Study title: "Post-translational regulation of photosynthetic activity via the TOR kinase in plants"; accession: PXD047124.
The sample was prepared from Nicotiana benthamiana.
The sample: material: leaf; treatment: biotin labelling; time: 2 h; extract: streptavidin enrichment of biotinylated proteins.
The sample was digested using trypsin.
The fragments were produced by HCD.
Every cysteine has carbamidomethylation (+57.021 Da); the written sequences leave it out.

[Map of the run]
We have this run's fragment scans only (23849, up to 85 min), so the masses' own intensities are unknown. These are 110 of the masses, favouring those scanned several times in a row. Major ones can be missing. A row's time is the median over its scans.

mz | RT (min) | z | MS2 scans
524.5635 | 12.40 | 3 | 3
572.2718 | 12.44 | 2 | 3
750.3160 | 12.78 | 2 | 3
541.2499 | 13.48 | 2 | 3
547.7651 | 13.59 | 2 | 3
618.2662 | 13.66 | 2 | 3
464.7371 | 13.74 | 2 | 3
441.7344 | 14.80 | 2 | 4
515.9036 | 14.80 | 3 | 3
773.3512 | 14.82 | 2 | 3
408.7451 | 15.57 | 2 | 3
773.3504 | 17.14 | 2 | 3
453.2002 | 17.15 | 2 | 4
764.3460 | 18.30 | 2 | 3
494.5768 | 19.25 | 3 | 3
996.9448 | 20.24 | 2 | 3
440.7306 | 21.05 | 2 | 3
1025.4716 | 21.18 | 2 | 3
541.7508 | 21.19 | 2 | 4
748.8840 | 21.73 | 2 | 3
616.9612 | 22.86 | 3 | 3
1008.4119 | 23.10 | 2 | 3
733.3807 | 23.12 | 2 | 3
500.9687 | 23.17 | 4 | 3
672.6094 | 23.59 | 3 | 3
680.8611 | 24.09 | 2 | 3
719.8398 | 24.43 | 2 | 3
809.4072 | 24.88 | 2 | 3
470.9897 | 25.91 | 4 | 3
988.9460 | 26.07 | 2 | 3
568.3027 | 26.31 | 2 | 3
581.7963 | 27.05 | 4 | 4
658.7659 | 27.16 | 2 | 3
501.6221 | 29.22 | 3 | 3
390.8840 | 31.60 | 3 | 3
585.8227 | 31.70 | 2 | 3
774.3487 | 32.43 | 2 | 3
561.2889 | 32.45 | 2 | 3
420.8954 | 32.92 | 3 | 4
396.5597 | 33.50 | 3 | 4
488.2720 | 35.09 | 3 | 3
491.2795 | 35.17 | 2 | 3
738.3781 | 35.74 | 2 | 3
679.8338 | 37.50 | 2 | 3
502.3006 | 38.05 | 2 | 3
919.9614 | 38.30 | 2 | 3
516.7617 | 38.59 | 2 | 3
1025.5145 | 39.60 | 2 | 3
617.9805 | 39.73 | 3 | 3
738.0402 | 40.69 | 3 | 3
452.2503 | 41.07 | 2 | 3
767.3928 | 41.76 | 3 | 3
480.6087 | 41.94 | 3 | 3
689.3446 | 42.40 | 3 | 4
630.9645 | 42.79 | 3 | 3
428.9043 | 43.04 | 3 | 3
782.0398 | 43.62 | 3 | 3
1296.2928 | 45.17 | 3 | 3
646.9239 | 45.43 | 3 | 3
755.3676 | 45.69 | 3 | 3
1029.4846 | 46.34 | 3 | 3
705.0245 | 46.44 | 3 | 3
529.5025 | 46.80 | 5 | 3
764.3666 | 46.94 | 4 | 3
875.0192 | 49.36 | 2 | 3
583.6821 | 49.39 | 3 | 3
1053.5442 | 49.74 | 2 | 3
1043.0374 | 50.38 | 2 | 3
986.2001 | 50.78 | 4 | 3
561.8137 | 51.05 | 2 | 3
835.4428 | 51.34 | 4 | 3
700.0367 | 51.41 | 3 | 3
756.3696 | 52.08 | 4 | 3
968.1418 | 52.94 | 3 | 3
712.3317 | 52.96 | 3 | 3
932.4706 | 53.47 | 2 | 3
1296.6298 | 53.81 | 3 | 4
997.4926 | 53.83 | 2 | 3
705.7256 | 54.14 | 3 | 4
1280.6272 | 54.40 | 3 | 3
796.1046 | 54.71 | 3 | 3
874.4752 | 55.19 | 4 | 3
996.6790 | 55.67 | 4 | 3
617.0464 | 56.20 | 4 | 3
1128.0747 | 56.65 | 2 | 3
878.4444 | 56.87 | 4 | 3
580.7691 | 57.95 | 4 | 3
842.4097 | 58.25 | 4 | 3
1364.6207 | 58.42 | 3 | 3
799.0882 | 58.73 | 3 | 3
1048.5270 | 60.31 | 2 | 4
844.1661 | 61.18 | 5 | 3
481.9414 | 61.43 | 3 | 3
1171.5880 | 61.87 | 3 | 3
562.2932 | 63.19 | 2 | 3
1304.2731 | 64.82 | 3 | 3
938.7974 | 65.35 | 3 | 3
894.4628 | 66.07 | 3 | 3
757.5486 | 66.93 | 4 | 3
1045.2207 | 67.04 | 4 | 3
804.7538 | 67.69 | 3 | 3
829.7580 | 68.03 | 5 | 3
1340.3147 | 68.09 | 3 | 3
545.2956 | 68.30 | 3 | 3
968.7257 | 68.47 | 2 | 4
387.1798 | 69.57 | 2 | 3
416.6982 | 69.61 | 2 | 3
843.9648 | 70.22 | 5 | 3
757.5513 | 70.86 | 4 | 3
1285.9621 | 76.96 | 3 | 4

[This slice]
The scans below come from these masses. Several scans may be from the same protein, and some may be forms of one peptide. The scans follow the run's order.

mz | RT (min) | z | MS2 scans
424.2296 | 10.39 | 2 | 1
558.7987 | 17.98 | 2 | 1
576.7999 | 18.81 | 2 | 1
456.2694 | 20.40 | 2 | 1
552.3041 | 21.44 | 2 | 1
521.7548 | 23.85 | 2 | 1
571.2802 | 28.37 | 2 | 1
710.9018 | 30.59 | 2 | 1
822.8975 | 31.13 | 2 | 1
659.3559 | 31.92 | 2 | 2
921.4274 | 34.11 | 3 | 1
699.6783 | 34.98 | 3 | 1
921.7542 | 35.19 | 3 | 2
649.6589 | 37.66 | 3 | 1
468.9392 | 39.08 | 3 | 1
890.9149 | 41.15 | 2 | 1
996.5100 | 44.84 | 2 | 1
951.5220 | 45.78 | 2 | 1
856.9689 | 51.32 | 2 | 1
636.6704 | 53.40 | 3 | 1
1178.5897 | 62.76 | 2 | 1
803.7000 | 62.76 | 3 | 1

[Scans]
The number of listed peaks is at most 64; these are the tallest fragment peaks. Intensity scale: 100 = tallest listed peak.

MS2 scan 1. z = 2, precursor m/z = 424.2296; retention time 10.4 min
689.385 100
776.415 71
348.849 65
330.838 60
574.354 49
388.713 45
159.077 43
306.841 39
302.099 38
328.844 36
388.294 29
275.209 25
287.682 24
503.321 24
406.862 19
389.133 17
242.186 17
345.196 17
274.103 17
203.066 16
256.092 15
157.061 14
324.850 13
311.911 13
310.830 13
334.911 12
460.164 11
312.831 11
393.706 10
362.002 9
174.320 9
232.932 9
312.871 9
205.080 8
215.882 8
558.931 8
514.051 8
Interpreted peaks: y2 at 275.209 | y3 at 388.294 | y4 at 503.321 | y5 at 574.354 | y5++ at 287.682 | y6 at 689.385 | y6++ at 345.196 | y7 at 776.415 | y7++ at 388.713 | b2 at 159.077 | b3 at 274.103 | b5 at 460.164 | b3-H2O at 256.092 | int SD at 203.066 | int LK at 242.186 | int DAD at 302.099 | int SDAD at 389.133
Candidate: ASDADLKK
Reliability: 0.99
From: Aminomethyltransferase (LOC104231511, A0A1U7X8P5, Nicotiana sylvestris)

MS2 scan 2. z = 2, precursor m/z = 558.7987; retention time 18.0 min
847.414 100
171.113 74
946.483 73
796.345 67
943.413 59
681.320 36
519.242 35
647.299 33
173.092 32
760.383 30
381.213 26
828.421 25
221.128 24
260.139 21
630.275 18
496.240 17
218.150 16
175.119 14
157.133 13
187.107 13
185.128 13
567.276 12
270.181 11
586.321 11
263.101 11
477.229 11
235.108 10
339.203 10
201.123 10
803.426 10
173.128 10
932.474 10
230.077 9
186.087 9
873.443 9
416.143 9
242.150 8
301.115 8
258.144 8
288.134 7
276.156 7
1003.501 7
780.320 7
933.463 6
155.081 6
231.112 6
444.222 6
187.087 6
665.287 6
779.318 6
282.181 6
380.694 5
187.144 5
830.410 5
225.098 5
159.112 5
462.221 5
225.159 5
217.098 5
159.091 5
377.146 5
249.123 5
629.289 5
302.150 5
Interpreted peaks: y2 at 276.156 | y4 at 462.221 | y5 at 519.242 | y6 at 647.299 | y7 at 760.383 | y7++ at 380.694 | y8 at 847.414 | y9 at 946.483 | b2 at 171.113 | b3 at 270.181 | y2-H2O at 258.144 | y6-H2O at 629.289 | y6-NH3 at 630.275 | b4-H2O at 339.203
Candidate: AVVSLQGGEEK
Reliability: 0.99
From: arginine--tRNA ligase (LOC104226177, A0A1U7WQ67, Nicotiana sylvestris)
Further peaks fit a co-eluting peptide: ATFDNADYAK, charge 2, m/z 558.25; its peaks: b2 at 173.092 | y2 at 218.150 | y3 at 381.213 | y4 at 496.240 | y5 at 567.276 | y6 at 681.320 | y7 at 796.345 | y8 at 943.413

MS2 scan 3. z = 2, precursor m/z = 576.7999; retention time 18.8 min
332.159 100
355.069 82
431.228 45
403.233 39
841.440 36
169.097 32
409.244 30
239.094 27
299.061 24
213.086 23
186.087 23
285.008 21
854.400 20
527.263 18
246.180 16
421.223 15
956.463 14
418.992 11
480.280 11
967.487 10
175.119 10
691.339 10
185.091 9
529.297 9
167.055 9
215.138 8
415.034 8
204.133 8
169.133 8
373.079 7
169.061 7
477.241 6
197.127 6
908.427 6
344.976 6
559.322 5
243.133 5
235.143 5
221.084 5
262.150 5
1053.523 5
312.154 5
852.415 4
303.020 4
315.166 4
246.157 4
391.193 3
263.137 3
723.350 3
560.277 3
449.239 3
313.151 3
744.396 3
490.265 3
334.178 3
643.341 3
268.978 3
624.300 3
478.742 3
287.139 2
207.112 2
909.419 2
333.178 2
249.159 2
Interpreted peaks: y2 at 204.133 | y3 at 333.178 | y5 at 529.297 | y6 at 643.341 | y7 at 744.396 | y8 at 841.440 | y8++ at 421.223 | y9 at 956.463 | y9++ at 478.742 | y10 at 1053.523 | y10++ at 527.263 | b2 at 197.127 | b3 at 312.154 | b6 at 624.300 | y3-H2O at 315.166 | b4-H2O at 391.193 | a2 at 169.133
Candidate: VPDPTNPVEGK
Reliability: 0.99
From: glucose-6-phosphate 1-epimerase (LOC104240610, A0A1U7Y3F0, Nicotiana sylvestris)

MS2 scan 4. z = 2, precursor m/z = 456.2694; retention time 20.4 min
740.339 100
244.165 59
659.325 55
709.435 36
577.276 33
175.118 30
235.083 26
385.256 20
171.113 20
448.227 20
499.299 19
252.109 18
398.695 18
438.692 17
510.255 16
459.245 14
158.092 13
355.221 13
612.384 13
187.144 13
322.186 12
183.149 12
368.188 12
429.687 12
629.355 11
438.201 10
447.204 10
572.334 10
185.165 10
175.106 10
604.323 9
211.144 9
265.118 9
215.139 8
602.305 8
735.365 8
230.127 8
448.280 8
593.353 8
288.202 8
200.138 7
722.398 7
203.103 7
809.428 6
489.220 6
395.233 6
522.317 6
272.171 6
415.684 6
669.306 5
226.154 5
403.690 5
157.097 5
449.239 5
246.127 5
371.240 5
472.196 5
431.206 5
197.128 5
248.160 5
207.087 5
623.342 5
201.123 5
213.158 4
Interpreted peaks: y1 at 175.118 | y2 at 272.171 | y3 at 371.240 | y4 at 499.299 | y5 at 612.384 | y6 at 709.435 | y6++ at 355.221 | b2 at 203.103 | y1-NH3 at 158.092 | b4-H2O at 395.233 | b6-NH3 at 623.342 | a2 at 175.106
Candidate: TTPLQVPR
Reliability: 0.99
From: Aldo-keto reductase 2 isoform X1 (LOC107823183, A0AC58SK11, Nicotiana tabacum)
Further peaks fit a co-eluting peptide: NATLTNEKEVEAHPIR, charge 4, m/z 456.24; its peaks: y2 at 288.202 | y3 at 385.256 | y4 at 522.317 | y5 at 593.353 | y6 at 722.398

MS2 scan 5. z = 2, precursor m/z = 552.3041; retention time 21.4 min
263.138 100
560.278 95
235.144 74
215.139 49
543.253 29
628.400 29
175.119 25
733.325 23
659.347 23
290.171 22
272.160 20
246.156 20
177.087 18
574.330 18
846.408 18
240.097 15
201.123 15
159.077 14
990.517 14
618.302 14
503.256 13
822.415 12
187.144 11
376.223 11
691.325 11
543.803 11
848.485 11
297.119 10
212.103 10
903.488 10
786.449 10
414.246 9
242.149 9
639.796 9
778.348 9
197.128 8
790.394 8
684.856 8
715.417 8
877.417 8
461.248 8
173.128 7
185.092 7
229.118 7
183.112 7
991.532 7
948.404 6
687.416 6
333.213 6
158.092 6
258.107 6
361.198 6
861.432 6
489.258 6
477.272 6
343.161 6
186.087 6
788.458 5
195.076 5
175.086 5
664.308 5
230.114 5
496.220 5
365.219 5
Interpreted peaks: y1 at 175.119 | y4 at 461.248 | y5 at 574.330 | y6 at 687.416 | y7 at 788.458 | y8 at 903.488 | y9 at 990.517 | b2 at 201.123 | y1-NH3 at 158.092 | b2-H2O at 183.112 | a2 at 173.128
Candidate: ISDTIIAQSR
Reliability: 0.90
From: ABC transporter G family member 7 isoform X1 (LOC104225292, A0A1U7WL11, Nicotiana sylvestris)

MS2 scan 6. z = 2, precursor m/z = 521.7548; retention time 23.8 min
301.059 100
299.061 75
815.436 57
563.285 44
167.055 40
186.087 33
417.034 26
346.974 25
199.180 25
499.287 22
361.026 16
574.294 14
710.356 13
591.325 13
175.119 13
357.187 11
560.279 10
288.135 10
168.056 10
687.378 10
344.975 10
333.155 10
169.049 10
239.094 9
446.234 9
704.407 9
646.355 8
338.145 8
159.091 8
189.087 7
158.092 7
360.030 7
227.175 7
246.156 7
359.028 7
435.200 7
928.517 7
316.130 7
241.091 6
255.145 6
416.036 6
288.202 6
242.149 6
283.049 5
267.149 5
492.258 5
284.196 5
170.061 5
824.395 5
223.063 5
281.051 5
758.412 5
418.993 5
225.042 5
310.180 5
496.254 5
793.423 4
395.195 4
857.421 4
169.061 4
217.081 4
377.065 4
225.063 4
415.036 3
Interpreted peaks: y3 at 395.195 | y5 at 563.285 | y6 at 710.356 | y7 at 857.421 | b2 at 186.087 | b3 at 333.155 | y5-CH4SO at 499.287 | y6-CH4SO at 646.355 | y7-CH4SO at 793.423 | b2-NH3 at 169.061 | b3-NH3 at 316.130 | a2 at 158.092
Candidate: ANFFPAM[Oxidation]TK
Reliability: 0.99
From: Pyruvate kinase (LOC104216056, A0A1U7VR12, Nicotiana sylvestris)

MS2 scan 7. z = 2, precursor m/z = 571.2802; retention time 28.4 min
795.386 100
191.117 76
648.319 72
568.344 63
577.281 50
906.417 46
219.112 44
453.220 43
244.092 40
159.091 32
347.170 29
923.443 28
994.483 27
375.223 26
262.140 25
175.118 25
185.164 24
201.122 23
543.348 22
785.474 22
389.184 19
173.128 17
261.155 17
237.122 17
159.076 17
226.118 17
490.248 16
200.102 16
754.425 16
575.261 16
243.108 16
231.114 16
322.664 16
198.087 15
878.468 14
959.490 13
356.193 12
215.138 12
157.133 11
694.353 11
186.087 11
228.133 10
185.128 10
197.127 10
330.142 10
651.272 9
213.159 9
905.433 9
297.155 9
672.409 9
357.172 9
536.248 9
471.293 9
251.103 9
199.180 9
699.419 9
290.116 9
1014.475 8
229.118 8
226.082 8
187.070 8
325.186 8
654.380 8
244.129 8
Interpreted peaks: y2 at 262.140 | y3 at 375.223 | y4 at 490.248 | y5 at 577.281 | y6 at 648.319 | y7 at 795.386 | y8 at 923.443 | y9 at 994.483 | b2 at 219.112 | b3 at 347.170 | y2-H2O at 244.129 | y8-H2O at 905.433 | y8-NH3 at 906.417 | y8-H2O++ at 453.220 | b3-NH3 at 330.142 | a2 at 191.117 | int AS at 159.076 | int AQ at 200.102 | int DL-CO at 201.122 | int DL at 229.118
Candidate: FAQFASDLDK
Reliability: 0.99
From: ATP synthase subunit alpha, chloroplastic (atpA, Q3C1H4, Nicotiana sylvestris)

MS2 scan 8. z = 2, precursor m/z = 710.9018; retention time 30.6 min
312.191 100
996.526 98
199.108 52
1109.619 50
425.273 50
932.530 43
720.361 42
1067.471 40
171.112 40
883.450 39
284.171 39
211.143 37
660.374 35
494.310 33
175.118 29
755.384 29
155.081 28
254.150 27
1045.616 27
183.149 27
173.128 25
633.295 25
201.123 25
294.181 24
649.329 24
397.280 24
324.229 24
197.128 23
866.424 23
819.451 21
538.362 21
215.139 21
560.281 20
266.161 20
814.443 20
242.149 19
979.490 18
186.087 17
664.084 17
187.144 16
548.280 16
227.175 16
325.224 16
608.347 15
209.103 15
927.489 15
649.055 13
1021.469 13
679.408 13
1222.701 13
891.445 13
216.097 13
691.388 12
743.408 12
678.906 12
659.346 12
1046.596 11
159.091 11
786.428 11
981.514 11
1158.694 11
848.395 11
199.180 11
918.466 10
Interpreted peaks: y2 at 284.171 | y4 at 494.310 | y5 at 608.347 | y6 at 755.384 | y7 at 883.450 | y8 at 996.526 | y9 at 1109.619 | y10 at 1222.701 | y11++ at 660.374 | b2 at 199.108 | b3 at 312.191 | b4 at 425.273 | b5 at 538.362 | b8 at 927.489 | y2-H2O at 266.161 | y6-CH4SO at 691.388 | y7-CH4SO at 819.451 | y7-NH3 at 866.424 | y8-CH4SO at 932.530 | y8-NH3 at 979.490 | y9-CH4SO at 1045.616 | y10-CH4SO at 1158.694 | b3-H2O at 294.181 | a2 at 171.112 | a4 at 397.280 | p-CH4SO++ at 678.906 | int PL-CO at 183.149 | int LL-CO at 199.180 | int PL at 211.143 | int LL at 227.175 | int LQ at 242.149 | int PLL at 324.229 | p-CH4SO++ isotope at 679.408
Candidate: TPLLLQM[Oxidation]NPIHK
Reliability: 0.99
From: glutathione transferase (LOC104227477, A0A1U7WL63, Nicotiana sylvestris)

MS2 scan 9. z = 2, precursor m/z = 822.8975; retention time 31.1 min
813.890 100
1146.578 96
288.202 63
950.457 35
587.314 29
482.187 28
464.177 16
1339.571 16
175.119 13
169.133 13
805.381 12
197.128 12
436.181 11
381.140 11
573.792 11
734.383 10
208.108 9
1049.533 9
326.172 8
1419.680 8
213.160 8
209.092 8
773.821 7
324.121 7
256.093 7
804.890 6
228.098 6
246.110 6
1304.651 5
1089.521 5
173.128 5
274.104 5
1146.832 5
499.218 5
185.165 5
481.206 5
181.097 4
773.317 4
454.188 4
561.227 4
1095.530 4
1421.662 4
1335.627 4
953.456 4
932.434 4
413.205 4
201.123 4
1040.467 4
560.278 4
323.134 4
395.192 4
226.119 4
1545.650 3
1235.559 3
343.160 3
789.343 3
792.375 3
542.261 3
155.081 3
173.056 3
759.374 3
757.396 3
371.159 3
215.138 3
Interpreted peaks: y1 at 175.119 | y2 at 288.202 | y5 at 587.314 | y6 at 734.383 | y8 at 950.457 | y9 at 1049.533 | y10 at 1146.578 | y10++ at 573.792 | y12 at 1304.651 | y13 at 1419.680 | b2 at 226.119 | b5 at 499.218 | b2-H2O at 208.108 | b2-NH3 at 209.092 | b3-H2O at 323.134 | b3-NH3 at 324.121 | b4-NH3 at 381.140 | b5-H2O at 481.206 | b5-NH3 at 482.187 | b10-H2O at 1040.467 | b13-H2O at 1339.571 | p-H2O++ at 813.890 | int PV-CO at 169.133 | int DG at 173.056 | int PV at 197.128 | int DGT-H2O at 256.093 | int DGT at 274.104 | int PVE at 326.172 | int PDGT at 371.159 | int PVES at 413.205
Candidate: QPDGTPVESFPSDLR
Reliability: 0.99
From: Adenylosuccinate synthetase, chloroplastic (LOC104233451, A0A1U7XDW7, Nicotiana sylvestris)

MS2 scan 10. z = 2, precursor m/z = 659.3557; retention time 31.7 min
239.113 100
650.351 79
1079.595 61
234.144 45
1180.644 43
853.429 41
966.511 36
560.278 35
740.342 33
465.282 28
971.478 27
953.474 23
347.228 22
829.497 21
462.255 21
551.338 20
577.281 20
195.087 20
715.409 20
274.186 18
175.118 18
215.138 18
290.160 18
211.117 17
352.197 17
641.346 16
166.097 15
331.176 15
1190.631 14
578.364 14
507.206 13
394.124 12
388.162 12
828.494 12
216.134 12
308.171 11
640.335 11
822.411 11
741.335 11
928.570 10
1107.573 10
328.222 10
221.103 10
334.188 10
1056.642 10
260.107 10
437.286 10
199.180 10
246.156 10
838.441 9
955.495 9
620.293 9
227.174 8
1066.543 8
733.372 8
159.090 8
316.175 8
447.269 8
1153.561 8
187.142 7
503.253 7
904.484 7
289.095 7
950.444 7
Interpreted peaks: y2 at 234.144 | y3 at 347.228 | y4 at 462.255 | y5 at 577.281 | y6 at 740.342 | y7 at 853.429 | y8 at 966.511 | y9 at 1079.595 | y10 at 1180.644 | b2 at 239.113 | b3 at 352.197 | b4 at 465.282 | b5 at 578.364 | b8 at 971.478 | y2-H2O at 216.134 | b2-H2O at 221.103 | b3-H2O at 334.188 | b4-H2O at 447.269 | b7-H2O at 838.441 | b8-H2O at 953.474 | a2 at 211.117 | a4 at 437.286 | p-H2O++ at 650.351 | int TL-CO at 187.142 | int LI-CO at 199.180 | int TL at 215.138 | int LI at 227.174 | int TLI at 328.222 | int YDD at 394.124 | int IYDD at 507.206
Candidate: HTLIIYDDLSK
Reliability: 0.99
From: a variant or close relative of ATP synthase subunit alpha, chloroplastic (atpA, Q3C1H4, Nicotiana sylvestris)

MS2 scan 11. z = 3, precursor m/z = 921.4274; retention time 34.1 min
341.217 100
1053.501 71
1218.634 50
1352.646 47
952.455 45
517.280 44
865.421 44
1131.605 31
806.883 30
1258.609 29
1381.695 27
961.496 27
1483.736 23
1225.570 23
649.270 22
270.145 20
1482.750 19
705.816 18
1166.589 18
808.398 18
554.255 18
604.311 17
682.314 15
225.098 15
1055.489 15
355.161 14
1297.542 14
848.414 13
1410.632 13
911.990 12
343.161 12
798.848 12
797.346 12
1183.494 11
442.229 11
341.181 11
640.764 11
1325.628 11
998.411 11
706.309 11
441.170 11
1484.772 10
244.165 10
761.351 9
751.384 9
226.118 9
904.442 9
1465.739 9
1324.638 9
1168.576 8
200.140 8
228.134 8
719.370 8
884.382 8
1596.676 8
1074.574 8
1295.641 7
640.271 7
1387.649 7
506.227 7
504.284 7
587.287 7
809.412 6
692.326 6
Interpreted peaks: y4 at 517.280 | y5 at 604.311 | y6 at 751.384 | y7 at 808.398 | y8 at 865.421 | y9 at 952.455 | y10 at 1053.501 | y11 at 1166.589 | y12 at 1295.641 | y13 at 1352.646 | y14 at 1465.739 | b2 at 225.098 | b4 at 441.170 | b5 at 554.255 | b6 at 682.314 | b7 at 797.346 | b8 at 884.382 | b9 at 998.411 | b11 at 1183.494 | b12 at 1297.542 | b12++ at 649.270 | b13 at 1410.632 | b13++ at 705.816 | b15 at 1596.676 | b15++ at 798.848 | y5-NH3 at 587.287 | b12-H2O++ at 640.271 | b12-NH3++ at 640.764 | int NI-CO at 200.140 | int NI at 228.134
Candidate: SHSEIQDSNGQNIGEITSGGFSPCLK
Reliability: 0.99
From: Aminomethyltransferase (LOC104231511, A0A1U7X8P5, Nicotiana sylvestris)

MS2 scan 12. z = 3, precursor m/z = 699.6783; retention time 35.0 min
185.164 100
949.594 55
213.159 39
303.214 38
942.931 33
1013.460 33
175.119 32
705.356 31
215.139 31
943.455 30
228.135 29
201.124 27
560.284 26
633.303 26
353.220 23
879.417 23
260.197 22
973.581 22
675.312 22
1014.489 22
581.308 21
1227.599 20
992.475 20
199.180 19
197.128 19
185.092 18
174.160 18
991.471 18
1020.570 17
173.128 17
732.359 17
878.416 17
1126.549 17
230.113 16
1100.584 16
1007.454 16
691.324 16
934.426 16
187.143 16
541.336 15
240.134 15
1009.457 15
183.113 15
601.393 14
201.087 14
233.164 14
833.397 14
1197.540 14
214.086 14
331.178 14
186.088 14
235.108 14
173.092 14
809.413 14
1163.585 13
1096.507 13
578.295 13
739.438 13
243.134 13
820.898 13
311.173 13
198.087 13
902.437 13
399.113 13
Interpreted peaks: y1 at 175.119 | y2 at 303.214 | y4 at 581.308 | y6 at 809.413 | y8 at 1013.460 | y9 at 1126.549 | y10 at 1227.599 | y14++ at 820.898 | y15++ at 878.416 | y16++ at 942.931 | b2 at 213.159 | y16-NH3++ at 934.426 | a2 at 185.164
Candidate: VLEDGDLQTLGM[Oxidation]LDYDKR
Reliability: 0.99
From: Carotenoid 9,10(9',10')-cleavage dioxygenase 1-like (CCD1, A0A0A7AEQ3, Nicotiana sylvestris)

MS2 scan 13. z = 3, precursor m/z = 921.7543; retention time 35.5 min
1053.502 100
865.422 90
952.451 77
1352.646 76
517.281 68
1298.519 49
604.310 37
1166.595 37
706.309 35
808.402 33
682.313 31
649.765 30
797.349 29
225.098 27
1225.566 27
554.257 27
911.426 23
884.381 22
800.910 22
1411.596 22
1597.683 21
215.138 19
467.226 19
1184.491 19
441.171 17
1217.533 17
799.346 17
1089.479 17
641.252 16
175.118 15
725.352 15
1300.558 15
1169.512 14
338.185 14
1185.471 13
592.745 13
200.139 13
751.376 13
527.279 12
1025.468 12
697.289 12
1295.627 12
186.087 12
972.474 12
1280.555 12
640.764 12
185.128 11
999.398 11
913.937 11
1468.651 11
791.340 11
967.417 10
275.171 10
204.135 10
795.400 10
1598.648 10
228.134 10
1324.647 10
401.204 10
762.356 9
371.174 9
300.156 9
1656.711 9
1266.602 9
Relative to scan 11, this peptide measures about 0.98 Da heavier. Shared peaks include scan 11's y6, y7, y8, y9, y10, y11, y12 and y13. Moved by the same mass, divided by the ion's charge: scan 11's b9 to 999.398, b11 to 1184.491, b12 to 1298.519, b12++ to 649.765, b13 to 1411.596.
Interpreted peaks: y4 at 517.281 | y5 at 604.310 | y6 at 751.376 | y7 at 808.402 | y8 at 865.422 | y9 at 952.451 | y10 at 1053.502 | y11 at 1166.595 | y12 at 1295.627 | y13 at 1352.646 | b2 at 225.098 | b4 at 441.171 | b5 at 554.257 | b6 at 682.313 | b7 at 797.349 | b8 at 884.381 | b9 at 999.398 | b11 at 1184.491 | b11++ at 592.745 | b12 at 1298.519 | b12++ at 649.765 | b13 at 1411.596 | b13++ at 706.309 | b14 at 1468.651 | b15 at 1597.683 | b15++ at 799.346 | b12-H2O++ at 640.764 | b12-NH3++ at 641.252 | b25-NH3++ at 1300.558 | int GQ at 186.087 | int NI-CO at 200.139 | int IT at 215.138 | int NI at 228.134 | int IGE at 300.156 | int PCL at 371.174 | int GEIT at 401.204 | int HSEI at 467.226
Candidate: SHSEIQDSN[Deamidated]GQNIGEITSGGFSPCLK
Reliability: 0.98
From: Aminomethyltransferase (LOC104231511, A0A1U7X8P5, Nicotiana sylvestris)

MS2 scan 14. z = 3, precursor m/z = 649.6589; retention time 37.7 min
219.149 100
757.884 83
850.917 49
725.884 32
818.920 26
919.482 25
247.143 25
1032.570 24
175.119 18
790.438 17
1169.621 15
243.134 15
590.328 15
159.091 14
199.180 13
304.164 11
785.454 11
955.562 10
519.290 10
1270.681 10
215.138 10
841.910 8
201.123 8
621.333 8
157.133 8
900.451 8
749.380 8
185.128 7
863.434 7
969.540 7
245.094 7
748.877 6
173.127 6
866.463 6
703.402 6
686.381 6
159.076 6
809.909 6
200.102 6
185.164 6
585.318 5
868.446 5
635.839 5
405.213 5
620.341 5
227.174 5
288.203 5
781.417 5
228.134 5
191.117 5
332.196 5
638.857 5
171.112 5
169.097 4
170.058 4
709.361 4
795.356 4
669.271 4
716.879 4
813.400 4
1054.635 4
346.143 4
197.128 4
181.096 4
Interpreted peaks: y1 at 175.119 | y5 at 519.290 | y6 at 590.328 | y7 at 703.402 | y8 at 790.438 | y9 at 919.482 | y10 at 1032.570 | y11 at 1169.621 | y11++ at 585.318 | y12 at 1270.681 | y12++ at 635.839 | y13++ at 709.361 | y14++ at 757.884 | y16++ at 850.917 | y17++ at 900.451 | b2 at 247.143 | b3 at 304.164 | y7-NH3 at 686.381 | y14-CH4SO++ at 725.884 | y14-H2O++ at 748.877 | y14-NH3++ at 749.380 | y15-H2O++ at 813.400 | y16-CH4SO++ at 818.920 | y16-H2O++ at 841.910 | y17-CH4SO++ at 868.446 | a2 at 219.149 | int IA-CO at 157.133 | int AS at 159.076 | int AV at 171.112 | int SI-CO at 173.127 | int IA at 185.128 | int SI at 201.123 | int LE-CO at 215.138 | int LE at 243.134 | int PM[Oxidation] at 245.094 | int PM[Oxidation]T at 346.143
Candidate: FVGEPM[Oxidation]THLESIASSAVR
Reliability: 0.99
From: Pyruvate kinase (LOC104216056, A0A1U7VR12, Nicotiana sylvestris)

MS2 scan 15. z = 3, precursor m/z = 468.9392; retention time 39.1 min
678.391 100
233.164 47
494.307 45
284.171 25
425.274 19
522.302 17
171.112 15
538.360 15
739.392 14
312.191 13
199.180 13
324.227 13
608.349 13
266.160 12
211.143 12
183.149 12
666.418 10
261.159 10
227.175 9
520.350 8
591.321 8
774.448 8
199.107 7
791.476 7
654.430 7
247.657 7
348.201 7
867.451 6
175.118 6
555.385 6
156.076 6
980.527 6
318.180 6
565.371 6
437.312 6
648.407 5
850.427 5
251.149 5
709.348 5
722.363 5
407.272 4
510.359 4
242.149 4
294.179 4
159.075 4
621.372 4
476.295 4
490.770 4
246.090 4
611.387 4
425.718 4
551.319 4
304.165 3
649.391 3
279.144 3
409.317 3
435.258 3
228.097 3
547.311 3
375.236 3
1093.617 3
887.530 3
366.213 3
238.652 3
Against scan 8, the neutral mass is about 15.99 Da lighter. The peaks in common include that scan's b2, b3, b4, b5, y2, y4 and y5. Moved by the same mass: scan 8's y6 to 739.392, y7 to 867.451, y8 to 980.527, y9 to 1093.617.
Interpreted peaks: y2 at 284.171 | y4 at 494.307 | y4++ at 247.657 | y5 at 608.349 | y6 at 739.392 | y7 at 867.451 | y8 at 980.527 | y8++ at 490.770 | y9 at 1093.617 | y9++ at 547.311 | y11+++ at 435.258 | b2 at 199.107 | b3 at 312.191 | b4 at 425.274 | b5 at 538.360 | b6 at 666.418 | y2-H2O at 266.160 | y4-H2O at 476.295 | y5-NH3 at 591.321 | y6-NH3 at 722.363 | y7-NH3 at 850.427 | y7-NH3++ at 425.718 | b3-H2O at 294.179 | b5-H2O at 520.350 | b6-H2O at 648.407 | b6-NH3 at 649.391 | a2 at 171.112 | int PL-CO at 183.149 | int LL-CO at 199.180 | int PL at 211.143 | int LL at 227.175 | int LQ at 242.149 | int MN at 246.090 | int IH at 251.149 | int PLL at 324.227 | int PIH at 348.201 | int PLLL at 437.312 | int PLLLQ at 565.371
Candidate: TPLLLQMNPIHK
Reliability: 0.99
From: glutathione transferase (LOC104227477, A0A1U7WL63, Nicotiana sylvestris)
Further peaks fit a co-eluting peptide: FIGVFLSR, charge 2, m/z 469.78; its peaks: y1 at 175.118 | b2 at 261.159 | b3 at 318.180 | y3 at 375.236 | y4 at 522.302 | y5 at 621.372 | y6 at 678.391 | y7 at 791.476

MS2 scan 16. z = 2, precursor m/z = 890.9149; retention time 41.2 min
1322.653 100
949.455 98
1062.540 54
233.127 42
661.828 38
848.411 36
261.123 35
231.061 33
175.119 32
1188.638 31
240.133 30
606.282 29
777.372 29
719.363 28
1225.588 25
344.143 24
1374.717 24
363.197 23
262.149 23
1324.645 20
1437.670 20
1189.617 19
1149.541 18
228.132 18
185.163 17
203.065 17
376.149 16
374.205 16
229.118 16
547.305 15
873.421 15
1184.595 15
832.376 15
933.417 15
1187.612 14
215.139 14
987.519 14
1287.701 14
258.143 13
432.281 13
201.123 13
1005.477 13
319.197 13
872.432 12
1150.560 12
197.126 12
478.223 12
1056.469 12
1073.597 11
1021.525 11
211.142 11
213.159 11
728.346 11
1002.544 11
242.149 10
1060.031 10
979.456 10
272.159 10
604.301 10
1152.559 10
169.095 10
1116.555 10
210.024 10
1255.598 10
Interpreted peaks: y1 at 175.119 | y3 at 363.197 | y4 at 478.223 | y5 at 606.282 | y6 at 719.363 | y7 at 848.411 | y8 at 949.455 | y9 at 1062.540 | y10 at 1225.588 | y11 at 1322.653 | y11++ at 661.828 | y12 at 1437.670 | b2 at 231.061 | b3 at 344.143 | b7 at 832.376 | b8 at 933.417 | y10-H2O++ at 604.301 | a2 at 203.065 | int LT-H2O at 197.126 | int DL-CO at 201.123 | int LT at 215.139 | int DL at 229.118 | int PY-CO at 233.127 | int IQ at 242.149 | int PY at 261.123 | int PYL at 374.205 | int DPY at 376.149
Candidate: DDLDPYLTEIQDSTR
Reliability: 0.99
From: Mitochondrial Rho GTPase (LOC104212597, A0A1U7V5F8, Nicotiana sylvestris)
Further peaks fit a co-eluting peptide: GTVFSVDANGALVDITAK, charge 2, m/z 889.47; its peaks: b3 at 258.143 | y3 at 319.197 | y4 at 432.281 | y5 at 547.305 | b8 at 777.372

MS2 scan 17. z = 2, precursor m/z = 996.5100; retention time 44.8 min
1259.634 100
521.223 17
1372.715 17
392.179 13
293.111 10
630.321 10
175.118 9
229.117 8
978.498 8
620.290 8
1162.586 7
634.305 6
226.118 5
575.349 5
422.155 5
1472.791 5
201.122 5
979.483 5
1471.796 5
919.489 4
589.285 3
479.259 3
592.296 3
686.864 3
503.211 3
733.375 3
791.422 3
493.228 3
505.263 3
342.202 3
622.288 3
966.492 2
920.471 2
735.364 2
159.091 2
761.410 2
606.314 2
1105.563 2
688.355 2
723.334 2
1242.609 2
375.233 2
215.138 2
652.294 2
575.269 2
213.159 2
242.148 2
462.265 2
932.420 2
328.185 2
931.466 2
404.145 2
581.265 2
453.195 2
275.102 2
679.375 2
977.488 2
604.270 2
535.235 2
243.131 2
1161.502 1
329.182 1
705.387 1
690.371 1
Interpreted peaks: y1 at 175.118 | y3 at 375.233 | y4 at 462.265 | y5 at 575.349 | y6 at 690.371 | y7 at 791.422 | y8 at 919.489 | y9 at 1105.563 | y10 at 1162.586 | y11 at 1259.634 | y11++ at 630.321 | y12 at 1372.715 | y12++ at 686.864 | y13 at 1471.796 | b2 at 229.117 | b3 at 392.179 | b4 at 521.223 | b5 at 620.290 | b6 at 733.375 | y11-NH3 at 1242.609 | b4-H2O at 503.211 | a2 at 201.122 | a4 at 493.228 | a5 at 592.296 | int VL at 213.159 | int EY-H2O at 275.102 | int EY at 293.111 | int EVL at 342.202 | int EYE-H2O at 404.145 | int EYE at 422.155 | int YEVL at 505.263 | immonium W at 159.091 | y13 isotope at 1472.791
Candidate: VEYEVLPGWQTDISSIR
Reliability: 0.99
From: Adenylosuccinate synthetase, chloroplastic (LOC104233451, A0A1U7XDW7, Nicotiana sylvestris)

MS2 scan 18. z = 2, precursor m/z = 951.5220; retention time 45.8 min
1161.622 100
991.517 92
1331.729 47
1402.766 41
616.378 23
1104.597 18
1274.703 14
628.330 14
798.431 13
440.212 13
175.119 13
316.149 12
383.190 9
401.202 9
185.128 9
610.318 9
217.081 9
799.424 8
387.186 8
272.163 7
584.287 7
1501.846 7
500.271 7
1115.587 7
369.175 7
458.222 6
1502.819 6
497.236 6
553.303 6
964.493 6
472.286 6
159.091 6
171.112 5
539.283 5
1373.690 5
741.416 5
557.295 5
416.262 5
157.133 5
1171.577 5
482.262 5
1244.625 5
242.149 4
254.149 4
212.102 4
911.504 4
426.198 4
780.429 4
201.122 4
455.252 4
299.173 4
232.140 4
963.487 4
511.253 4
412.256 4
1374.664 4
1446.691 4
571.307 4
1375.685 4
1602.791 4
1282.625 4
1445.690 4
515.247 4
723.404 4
Interpreted peaks: y1 at 175.119 | y4 at 416.262 | y6 at 616.378 | y9 at 991.517 | y10 at 1104.597 | y11 at 1161.622 | y12 at 1274.703 | y13 at 1331.729 | y14 at 1402.766 | y15 at 1501.846 | b2 at 185.128 | b3 at 272.163 | b4 at 401.202 | b5 at 500.271 | b6 at 571.307 | b7 at 628.330 | b8 at 741.416 | b9 at 798.431 | b14 at 1373.690 | b3-H2O at 254.149 | b4-H2O at 383.190 | b5-H2O at 482.262 | b7-H2O at 610.318 | b8-H2O at 723.404 | b9-H2O at 780.429 | a2 at 157.133 | int VA at 171.112 | int LS at 201.122 | int SE at 217.081 | int AGI at 242.149 | int AGIG at 299.173 | int SEV at 316.149 | int SEVA at 387.186
Candidate: ALSEVAGIGLPYDSLGAIR
Reliability: 0.99
From: NADH dehydrogenase [ubiquinone] iron-sulfur protein 1, mitochondrial (LOC104211220, A0A1U7UR17, Nicotiana sylvestris)

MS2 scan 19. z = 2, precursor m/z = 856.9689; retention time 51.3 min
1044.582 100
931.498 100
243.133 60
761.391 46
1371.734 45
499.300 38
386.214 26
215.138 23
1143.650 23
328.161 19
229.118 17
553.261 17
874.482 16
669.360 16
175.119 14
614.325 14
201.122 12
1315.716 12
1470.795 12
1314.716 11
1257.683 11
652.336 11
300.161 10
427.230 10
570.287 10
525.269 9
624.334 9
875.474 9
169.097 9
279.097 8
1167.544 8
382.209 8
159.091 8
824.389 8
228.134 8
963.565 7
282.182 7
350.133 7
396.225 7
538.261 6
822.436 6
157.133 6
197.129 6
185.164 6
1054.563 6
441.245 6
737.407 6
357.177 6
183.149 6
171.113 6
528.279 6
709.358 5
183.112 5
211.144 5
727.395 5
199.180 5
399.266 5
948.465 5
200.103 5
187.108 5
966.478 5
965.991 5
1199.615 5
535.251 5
Interpreted peaks: y1 at 175.119 | y4 at 386.214 | y5 at 499.300 | y6 at 614.325 | y7 at 761.391 | y8 at 874.482 | y9 at 931.498 | y10 at 1044.582 | y11 at 1143.650 | y12 at 1257.683 | y13 at 1314.716 | y14 at 1371.734 | y15 at 1470.795 | b2 at 243.133 | b6 at 570.287 | b7 at 669.360 | y15-NH3++ at 727.395 | b6-NH3 at 553.261 | b9-NH3 at 822.436 | a2 at 215.138 | int LG at 171.113 | int EV-CO at 201.122 | int EV at 229.118 | int VGGN at 328.161 | y13 isotope at 1315.716
Candidate: LEVGGNVLGIFDLGPGR
Reliability: 0.99
From: Carotenoid 9,10(9',10')-cleavage dioxygenase 1-like (CCD1, A0A0A7AEQ3, Nicotiana sylvestris)

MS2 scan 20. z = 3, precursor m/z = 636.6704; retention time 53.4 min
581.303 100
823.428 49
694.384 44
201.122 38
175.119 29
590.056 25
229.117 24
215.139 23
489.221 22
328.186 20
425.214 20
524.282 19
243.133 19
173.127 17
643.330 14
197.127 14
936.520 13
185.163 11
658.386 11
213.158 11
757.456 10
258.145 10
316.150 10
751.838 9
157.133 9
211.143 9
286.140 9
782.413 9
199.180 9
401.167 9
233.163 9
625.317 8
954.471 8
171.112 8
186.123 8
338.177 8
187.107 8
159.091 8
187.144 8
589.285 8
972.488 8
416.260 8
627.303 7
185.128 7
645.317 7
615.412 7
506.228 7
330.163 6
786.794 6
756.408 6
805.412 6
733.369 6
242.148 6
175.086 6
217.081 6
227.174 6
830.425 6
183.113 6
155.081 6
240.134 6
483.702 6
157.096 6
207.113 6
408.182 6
Interpreted peaks: y1 at 175.119 | y2 at 338.177 | y3 at 425.214 | y4 at 524.282 | y5 at 581.303 | y6 at 694.384 | y7 at 823.428 | y8 at 936.520 | b2 at 229.117 | b3 at 328.186 | b6 at 643.330 | b7 at 756.408 | b9 at 972.488 | y3-NH3 at 408.182 | y7-H2O at 805.412 | b6-H2O at 625.317 | b9-H2O at 954.471 | a2 at 201.122 | int GV at 157.096 | int LG at 171.112 | int VL-CO at 185.163 | int VS at 187.107 | int VL at 213.158 | int EI-CO at 215.139 | int SE at 217.081 | int EI at 243.133 | int LSD at 316.150 | int LSE at 330.163
Candidate: LDVLSDLSEIELGVSYR
Reliability: 0.99
From: Adenylosuccinate synthetase, chloroplastic (LOC104233451, A0A1U7XDW7, Nicotiana sylvestris)

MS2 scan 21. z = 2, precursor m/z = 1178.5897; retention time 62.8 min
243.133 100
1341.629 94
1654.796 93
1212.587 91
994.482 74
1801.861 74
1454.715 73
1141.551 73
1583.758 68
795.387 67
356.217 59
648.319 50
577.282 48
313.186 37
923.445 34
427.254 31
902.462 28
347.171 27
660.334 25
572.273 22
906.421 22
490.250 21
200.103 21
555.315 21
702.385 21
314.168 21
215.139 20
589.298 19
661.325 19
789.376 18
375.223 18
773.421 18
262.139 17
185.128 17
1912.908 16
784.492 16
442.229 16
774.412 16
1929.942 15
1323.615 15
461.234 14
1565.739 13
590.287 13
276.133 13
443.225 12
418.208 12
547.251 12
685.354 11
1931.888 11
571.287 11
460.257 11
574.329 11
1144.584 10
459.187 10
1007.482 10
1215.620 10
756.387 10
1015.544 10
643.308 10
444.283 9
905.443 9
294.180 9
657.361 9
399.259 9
Against scan 7, this peptide measures about 1214.62 Da heavier. Shared peaks include scan 7's y2, y3, y4, y5, y6, y7, y8 and y9.
Interpreted peaks: y2 at 262.139 | y3 at 375.223 | y4 at 490.250 | y5 at 577.282 | y6 at 648.319 | y7 at 795.387 | y8 at 923.445 | y9 at 994.482 | y10 at 1141.551 | y11 at 1212.587 | y12 at 1341.629 | y13 at 1454.715 | y14 at 1583.758 | y15 at 1654.796 | y16 at 1801.861 | b2 at 243.133 | b3 at 356.217 | b4 at 427.254 | b5 at 555.315 | b6 at 702.385 | b7 at 773.421 | b8 at 902.462 | b9 at 1015.544 | b10 at 1144.584 | b11 at 1215.620 | y8-H2O at 905.443 | y8-NH3 at 906.421 | y12-H2O at 1323.615 | y14-H2O at 1565.739 | y17-NH3 at 1912.908 | b6-NH3 at 685.354 | b7-NH3 at 756.387 | a2 at 215.139 | a4 at 399.259 | int LA at 185.128 | int AQ at 200.103 | int QF at 276.133 | int LAQ at 313.186 | int ELA at 314.168 | int AQF at 347.171 | int AQFA at 418.208 | int ELAQ at 442.229 | int LAQF at 460.257
Candidate: LELAQFAELEAFAQFASDLDK
Reliability: 0.99
From: ATP synthase subunit alpha, chloroplastic (atpA, Q3C1H4, Nicotiana sylvestris)

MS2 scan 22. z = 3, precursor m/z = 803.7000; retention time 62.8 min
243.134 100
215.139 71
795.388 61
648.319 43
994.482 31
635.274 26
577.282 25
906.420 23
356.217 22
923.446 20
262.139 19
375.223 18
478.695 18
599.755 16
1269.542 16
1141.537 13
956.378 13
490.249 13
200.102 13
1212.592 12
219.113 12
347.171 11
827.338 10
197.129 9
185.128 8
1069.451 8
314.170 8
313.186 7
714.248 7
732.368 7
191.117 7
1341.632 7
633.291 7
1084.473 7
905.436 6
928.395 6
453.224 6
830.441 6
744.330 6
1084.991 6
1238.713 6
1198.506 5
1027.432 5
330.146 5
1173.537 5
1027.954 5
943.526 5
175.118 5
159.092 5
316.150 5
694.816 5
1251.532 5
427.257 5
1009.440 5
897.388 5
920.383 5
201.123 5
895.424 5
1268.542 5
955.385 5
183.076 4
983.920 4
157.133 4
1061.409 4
Relative to scan 21, the neutral mass is about 52.91 Da heavier. The peaks in common include scan 21's y4, y5, y6, y7, y8, y9, y11 and y12. Moved by the same mass: that scan's b11 to 1268.542.
Interpreted peaks: y2 at 262.139 | y3 at 375.223 | y4 at 490.249 | y5 at 577.282 | y6 at 648.319 | y7 at 795.388 | y8 at 923.446 | y9 at 994.482 | y11 at 1212.592 | y12 at 1341.632 | y18++ at 1027.432 | b2 at 243.134 | b3 at 356.217 | b4 at 427.257 | b11 at 1268.542 | y6-NH3++ at 316.150 | y8-H2O at 905.436 | y8-NH3 at 906.420 | y8-H2O++ at 453.224 | a2 at 215.139 | int LA-CO at 157.133 | int LA at 185.128 | int FA-CO at 191.117 | int AQ at 200.102 | int FA at 219.113 | int LAQ at 313.186 | int ELA at 314.170 | int AQF at 347.171
Candidate: LELAQFAELEAFAQFASDLDK and an iron(III) ion in place of three protons (+52.911 Da), position not fixed by the fragments
Reliability: 0.90
From: ATP synthase subunit alpha, chloroplastic (atpA, Q3C1H4, Nicotiana sylvestris)

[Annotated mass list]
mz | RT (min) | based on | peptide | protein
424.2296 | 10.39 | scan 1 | ASDADLKK | Aminomethyltransferase (A0A1U7X8P5)
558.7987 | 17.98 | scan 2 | AVVSLQGGEEK | arginine--tRNA ligase (A0A1U7WQ67)
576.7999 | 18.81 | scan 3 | VPDPTNPVEGK | glucose-6-phosphate 1-epimerase (A0A1U7Y3F0)
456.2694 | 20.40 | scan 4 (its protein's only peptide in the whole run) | TTPLQVPR | Aldo-keto reductase 2 isoform X1 (A0AC58SK11) (rests on one peptide)
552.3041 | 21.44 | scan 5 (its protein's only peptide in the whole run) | ISDTIIAQSR | ABC transporter G family member 7 isoform X1 (A0A1U7WL11) (rests on one peptide)
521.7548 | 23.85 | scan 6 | ANFFPAM[Oxidation]TK | Pyruvate kinase (A0A1U7VR12)
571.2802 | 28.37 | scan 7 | FAQFASDLDK | atpA
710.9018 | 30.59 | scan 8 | TPLLLQM[Oxidation]NPIHK | glutathione transferase (A0A1U7WL63)
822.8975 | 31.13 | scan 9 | QPDGTPVESFPSDLR | Adenylosuccinate synthetase, chloroplastic (A0A1U7XDW7)
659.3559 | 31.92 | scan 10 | HTLIIYDDLSK | a variant or close relative of atpA
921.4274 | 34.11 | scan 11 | SHSEIQDSNGQNIGEITSGGFSPCLK | Aminomethyltransferase (A0A1U7X8P5)
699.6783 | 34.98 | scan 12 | VLEDGDLQTLGM[Oxidation]LDYDKR | CCD1
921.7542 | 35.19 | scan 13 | SHSEIQDSN[Deamidated]GQNIGEITSGGFSPCLK | Aminomethyltransferase (A0A1U7X8P5)
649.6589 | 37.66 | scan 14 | FVGEPM[Oxidation]THLESIASSAVR | Pyruvate kinase (A0A1U7VR12)
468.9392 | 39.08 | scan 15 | TPLLLQMNPIHK | glutathione transferase (A0A1U7WL63)
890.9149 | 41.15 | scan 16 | DDLDPYLTEIQDSTR | Mitochondrial Rho GTPase (A0A1U7V5F8)
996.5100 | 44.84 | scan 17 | VEYEVLPGWQTDISSIR | Adenylosuccinate synthetase, chloroplastic (A0A1U7XDW7)
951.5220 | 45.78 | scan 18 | ALSEVAGIGLPYDSLGAIR | NADH dehydrogenase [ubiquinone] iron-sulfur protein 1, mitochondrial (A0A1U7UR17)
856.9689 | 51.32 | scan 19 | LEVGGNVLGIFDLGPGR | CCD1
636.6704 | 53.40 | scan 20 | LDVLSDLSEIELGVSYR | Adenylosuccinate synthetase, chloroplastic (A0A1U7XDW7)
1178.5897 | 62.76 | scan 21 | LELAQFAELEAFAQFASDLDK | atpA
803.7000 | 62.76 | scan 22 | LELAQFAELEAFAQFASDLDK and an iron(III) ion in place of three protons (+52.911 Da), position not fixed by the fragments | atpA

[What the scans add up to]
- Scans 1, 11 and 13: 2 peptides of Aminomethyltransferase (LOC104231511, A0A1U7X8P5, Nicotiana sylvestris). These scans cover residues 30-37 and 336-361 of its 406 residues.
- Scans 6 and 14: 2 peptides of Pyruvate kinase (LOC104216056, A0A1U7VR12, Nicotiana sylvestris). These scans cover residues 23-31 and 386-403 of its 527 residues.
- Scans 7, 10, 21 and 22: 3 peptides of ATP synthase subunit alpha, chloroplastic (atpA, Q3C1H4, Nicotiana sylvestris) or of its close relatives.
- Scans 9, 17 and 20: 3 peptides of Adenylosuccinate synthetase, chloroplastic (LOC104233451, A0A1U7XDW7, Nicotiana sylvestris). These scans cover residues 411-442 and 449-465 of its 504 residues.
- Scans 12 and 19: 2 peptides of Carotenoid 9,10(9',10')-cleavage dioxygenase 1-like (CCD1, A0A0A7AEQ3, Nicotiana sylvestris). These scans cover residues 199-216 and 449-465 of its 544 residues.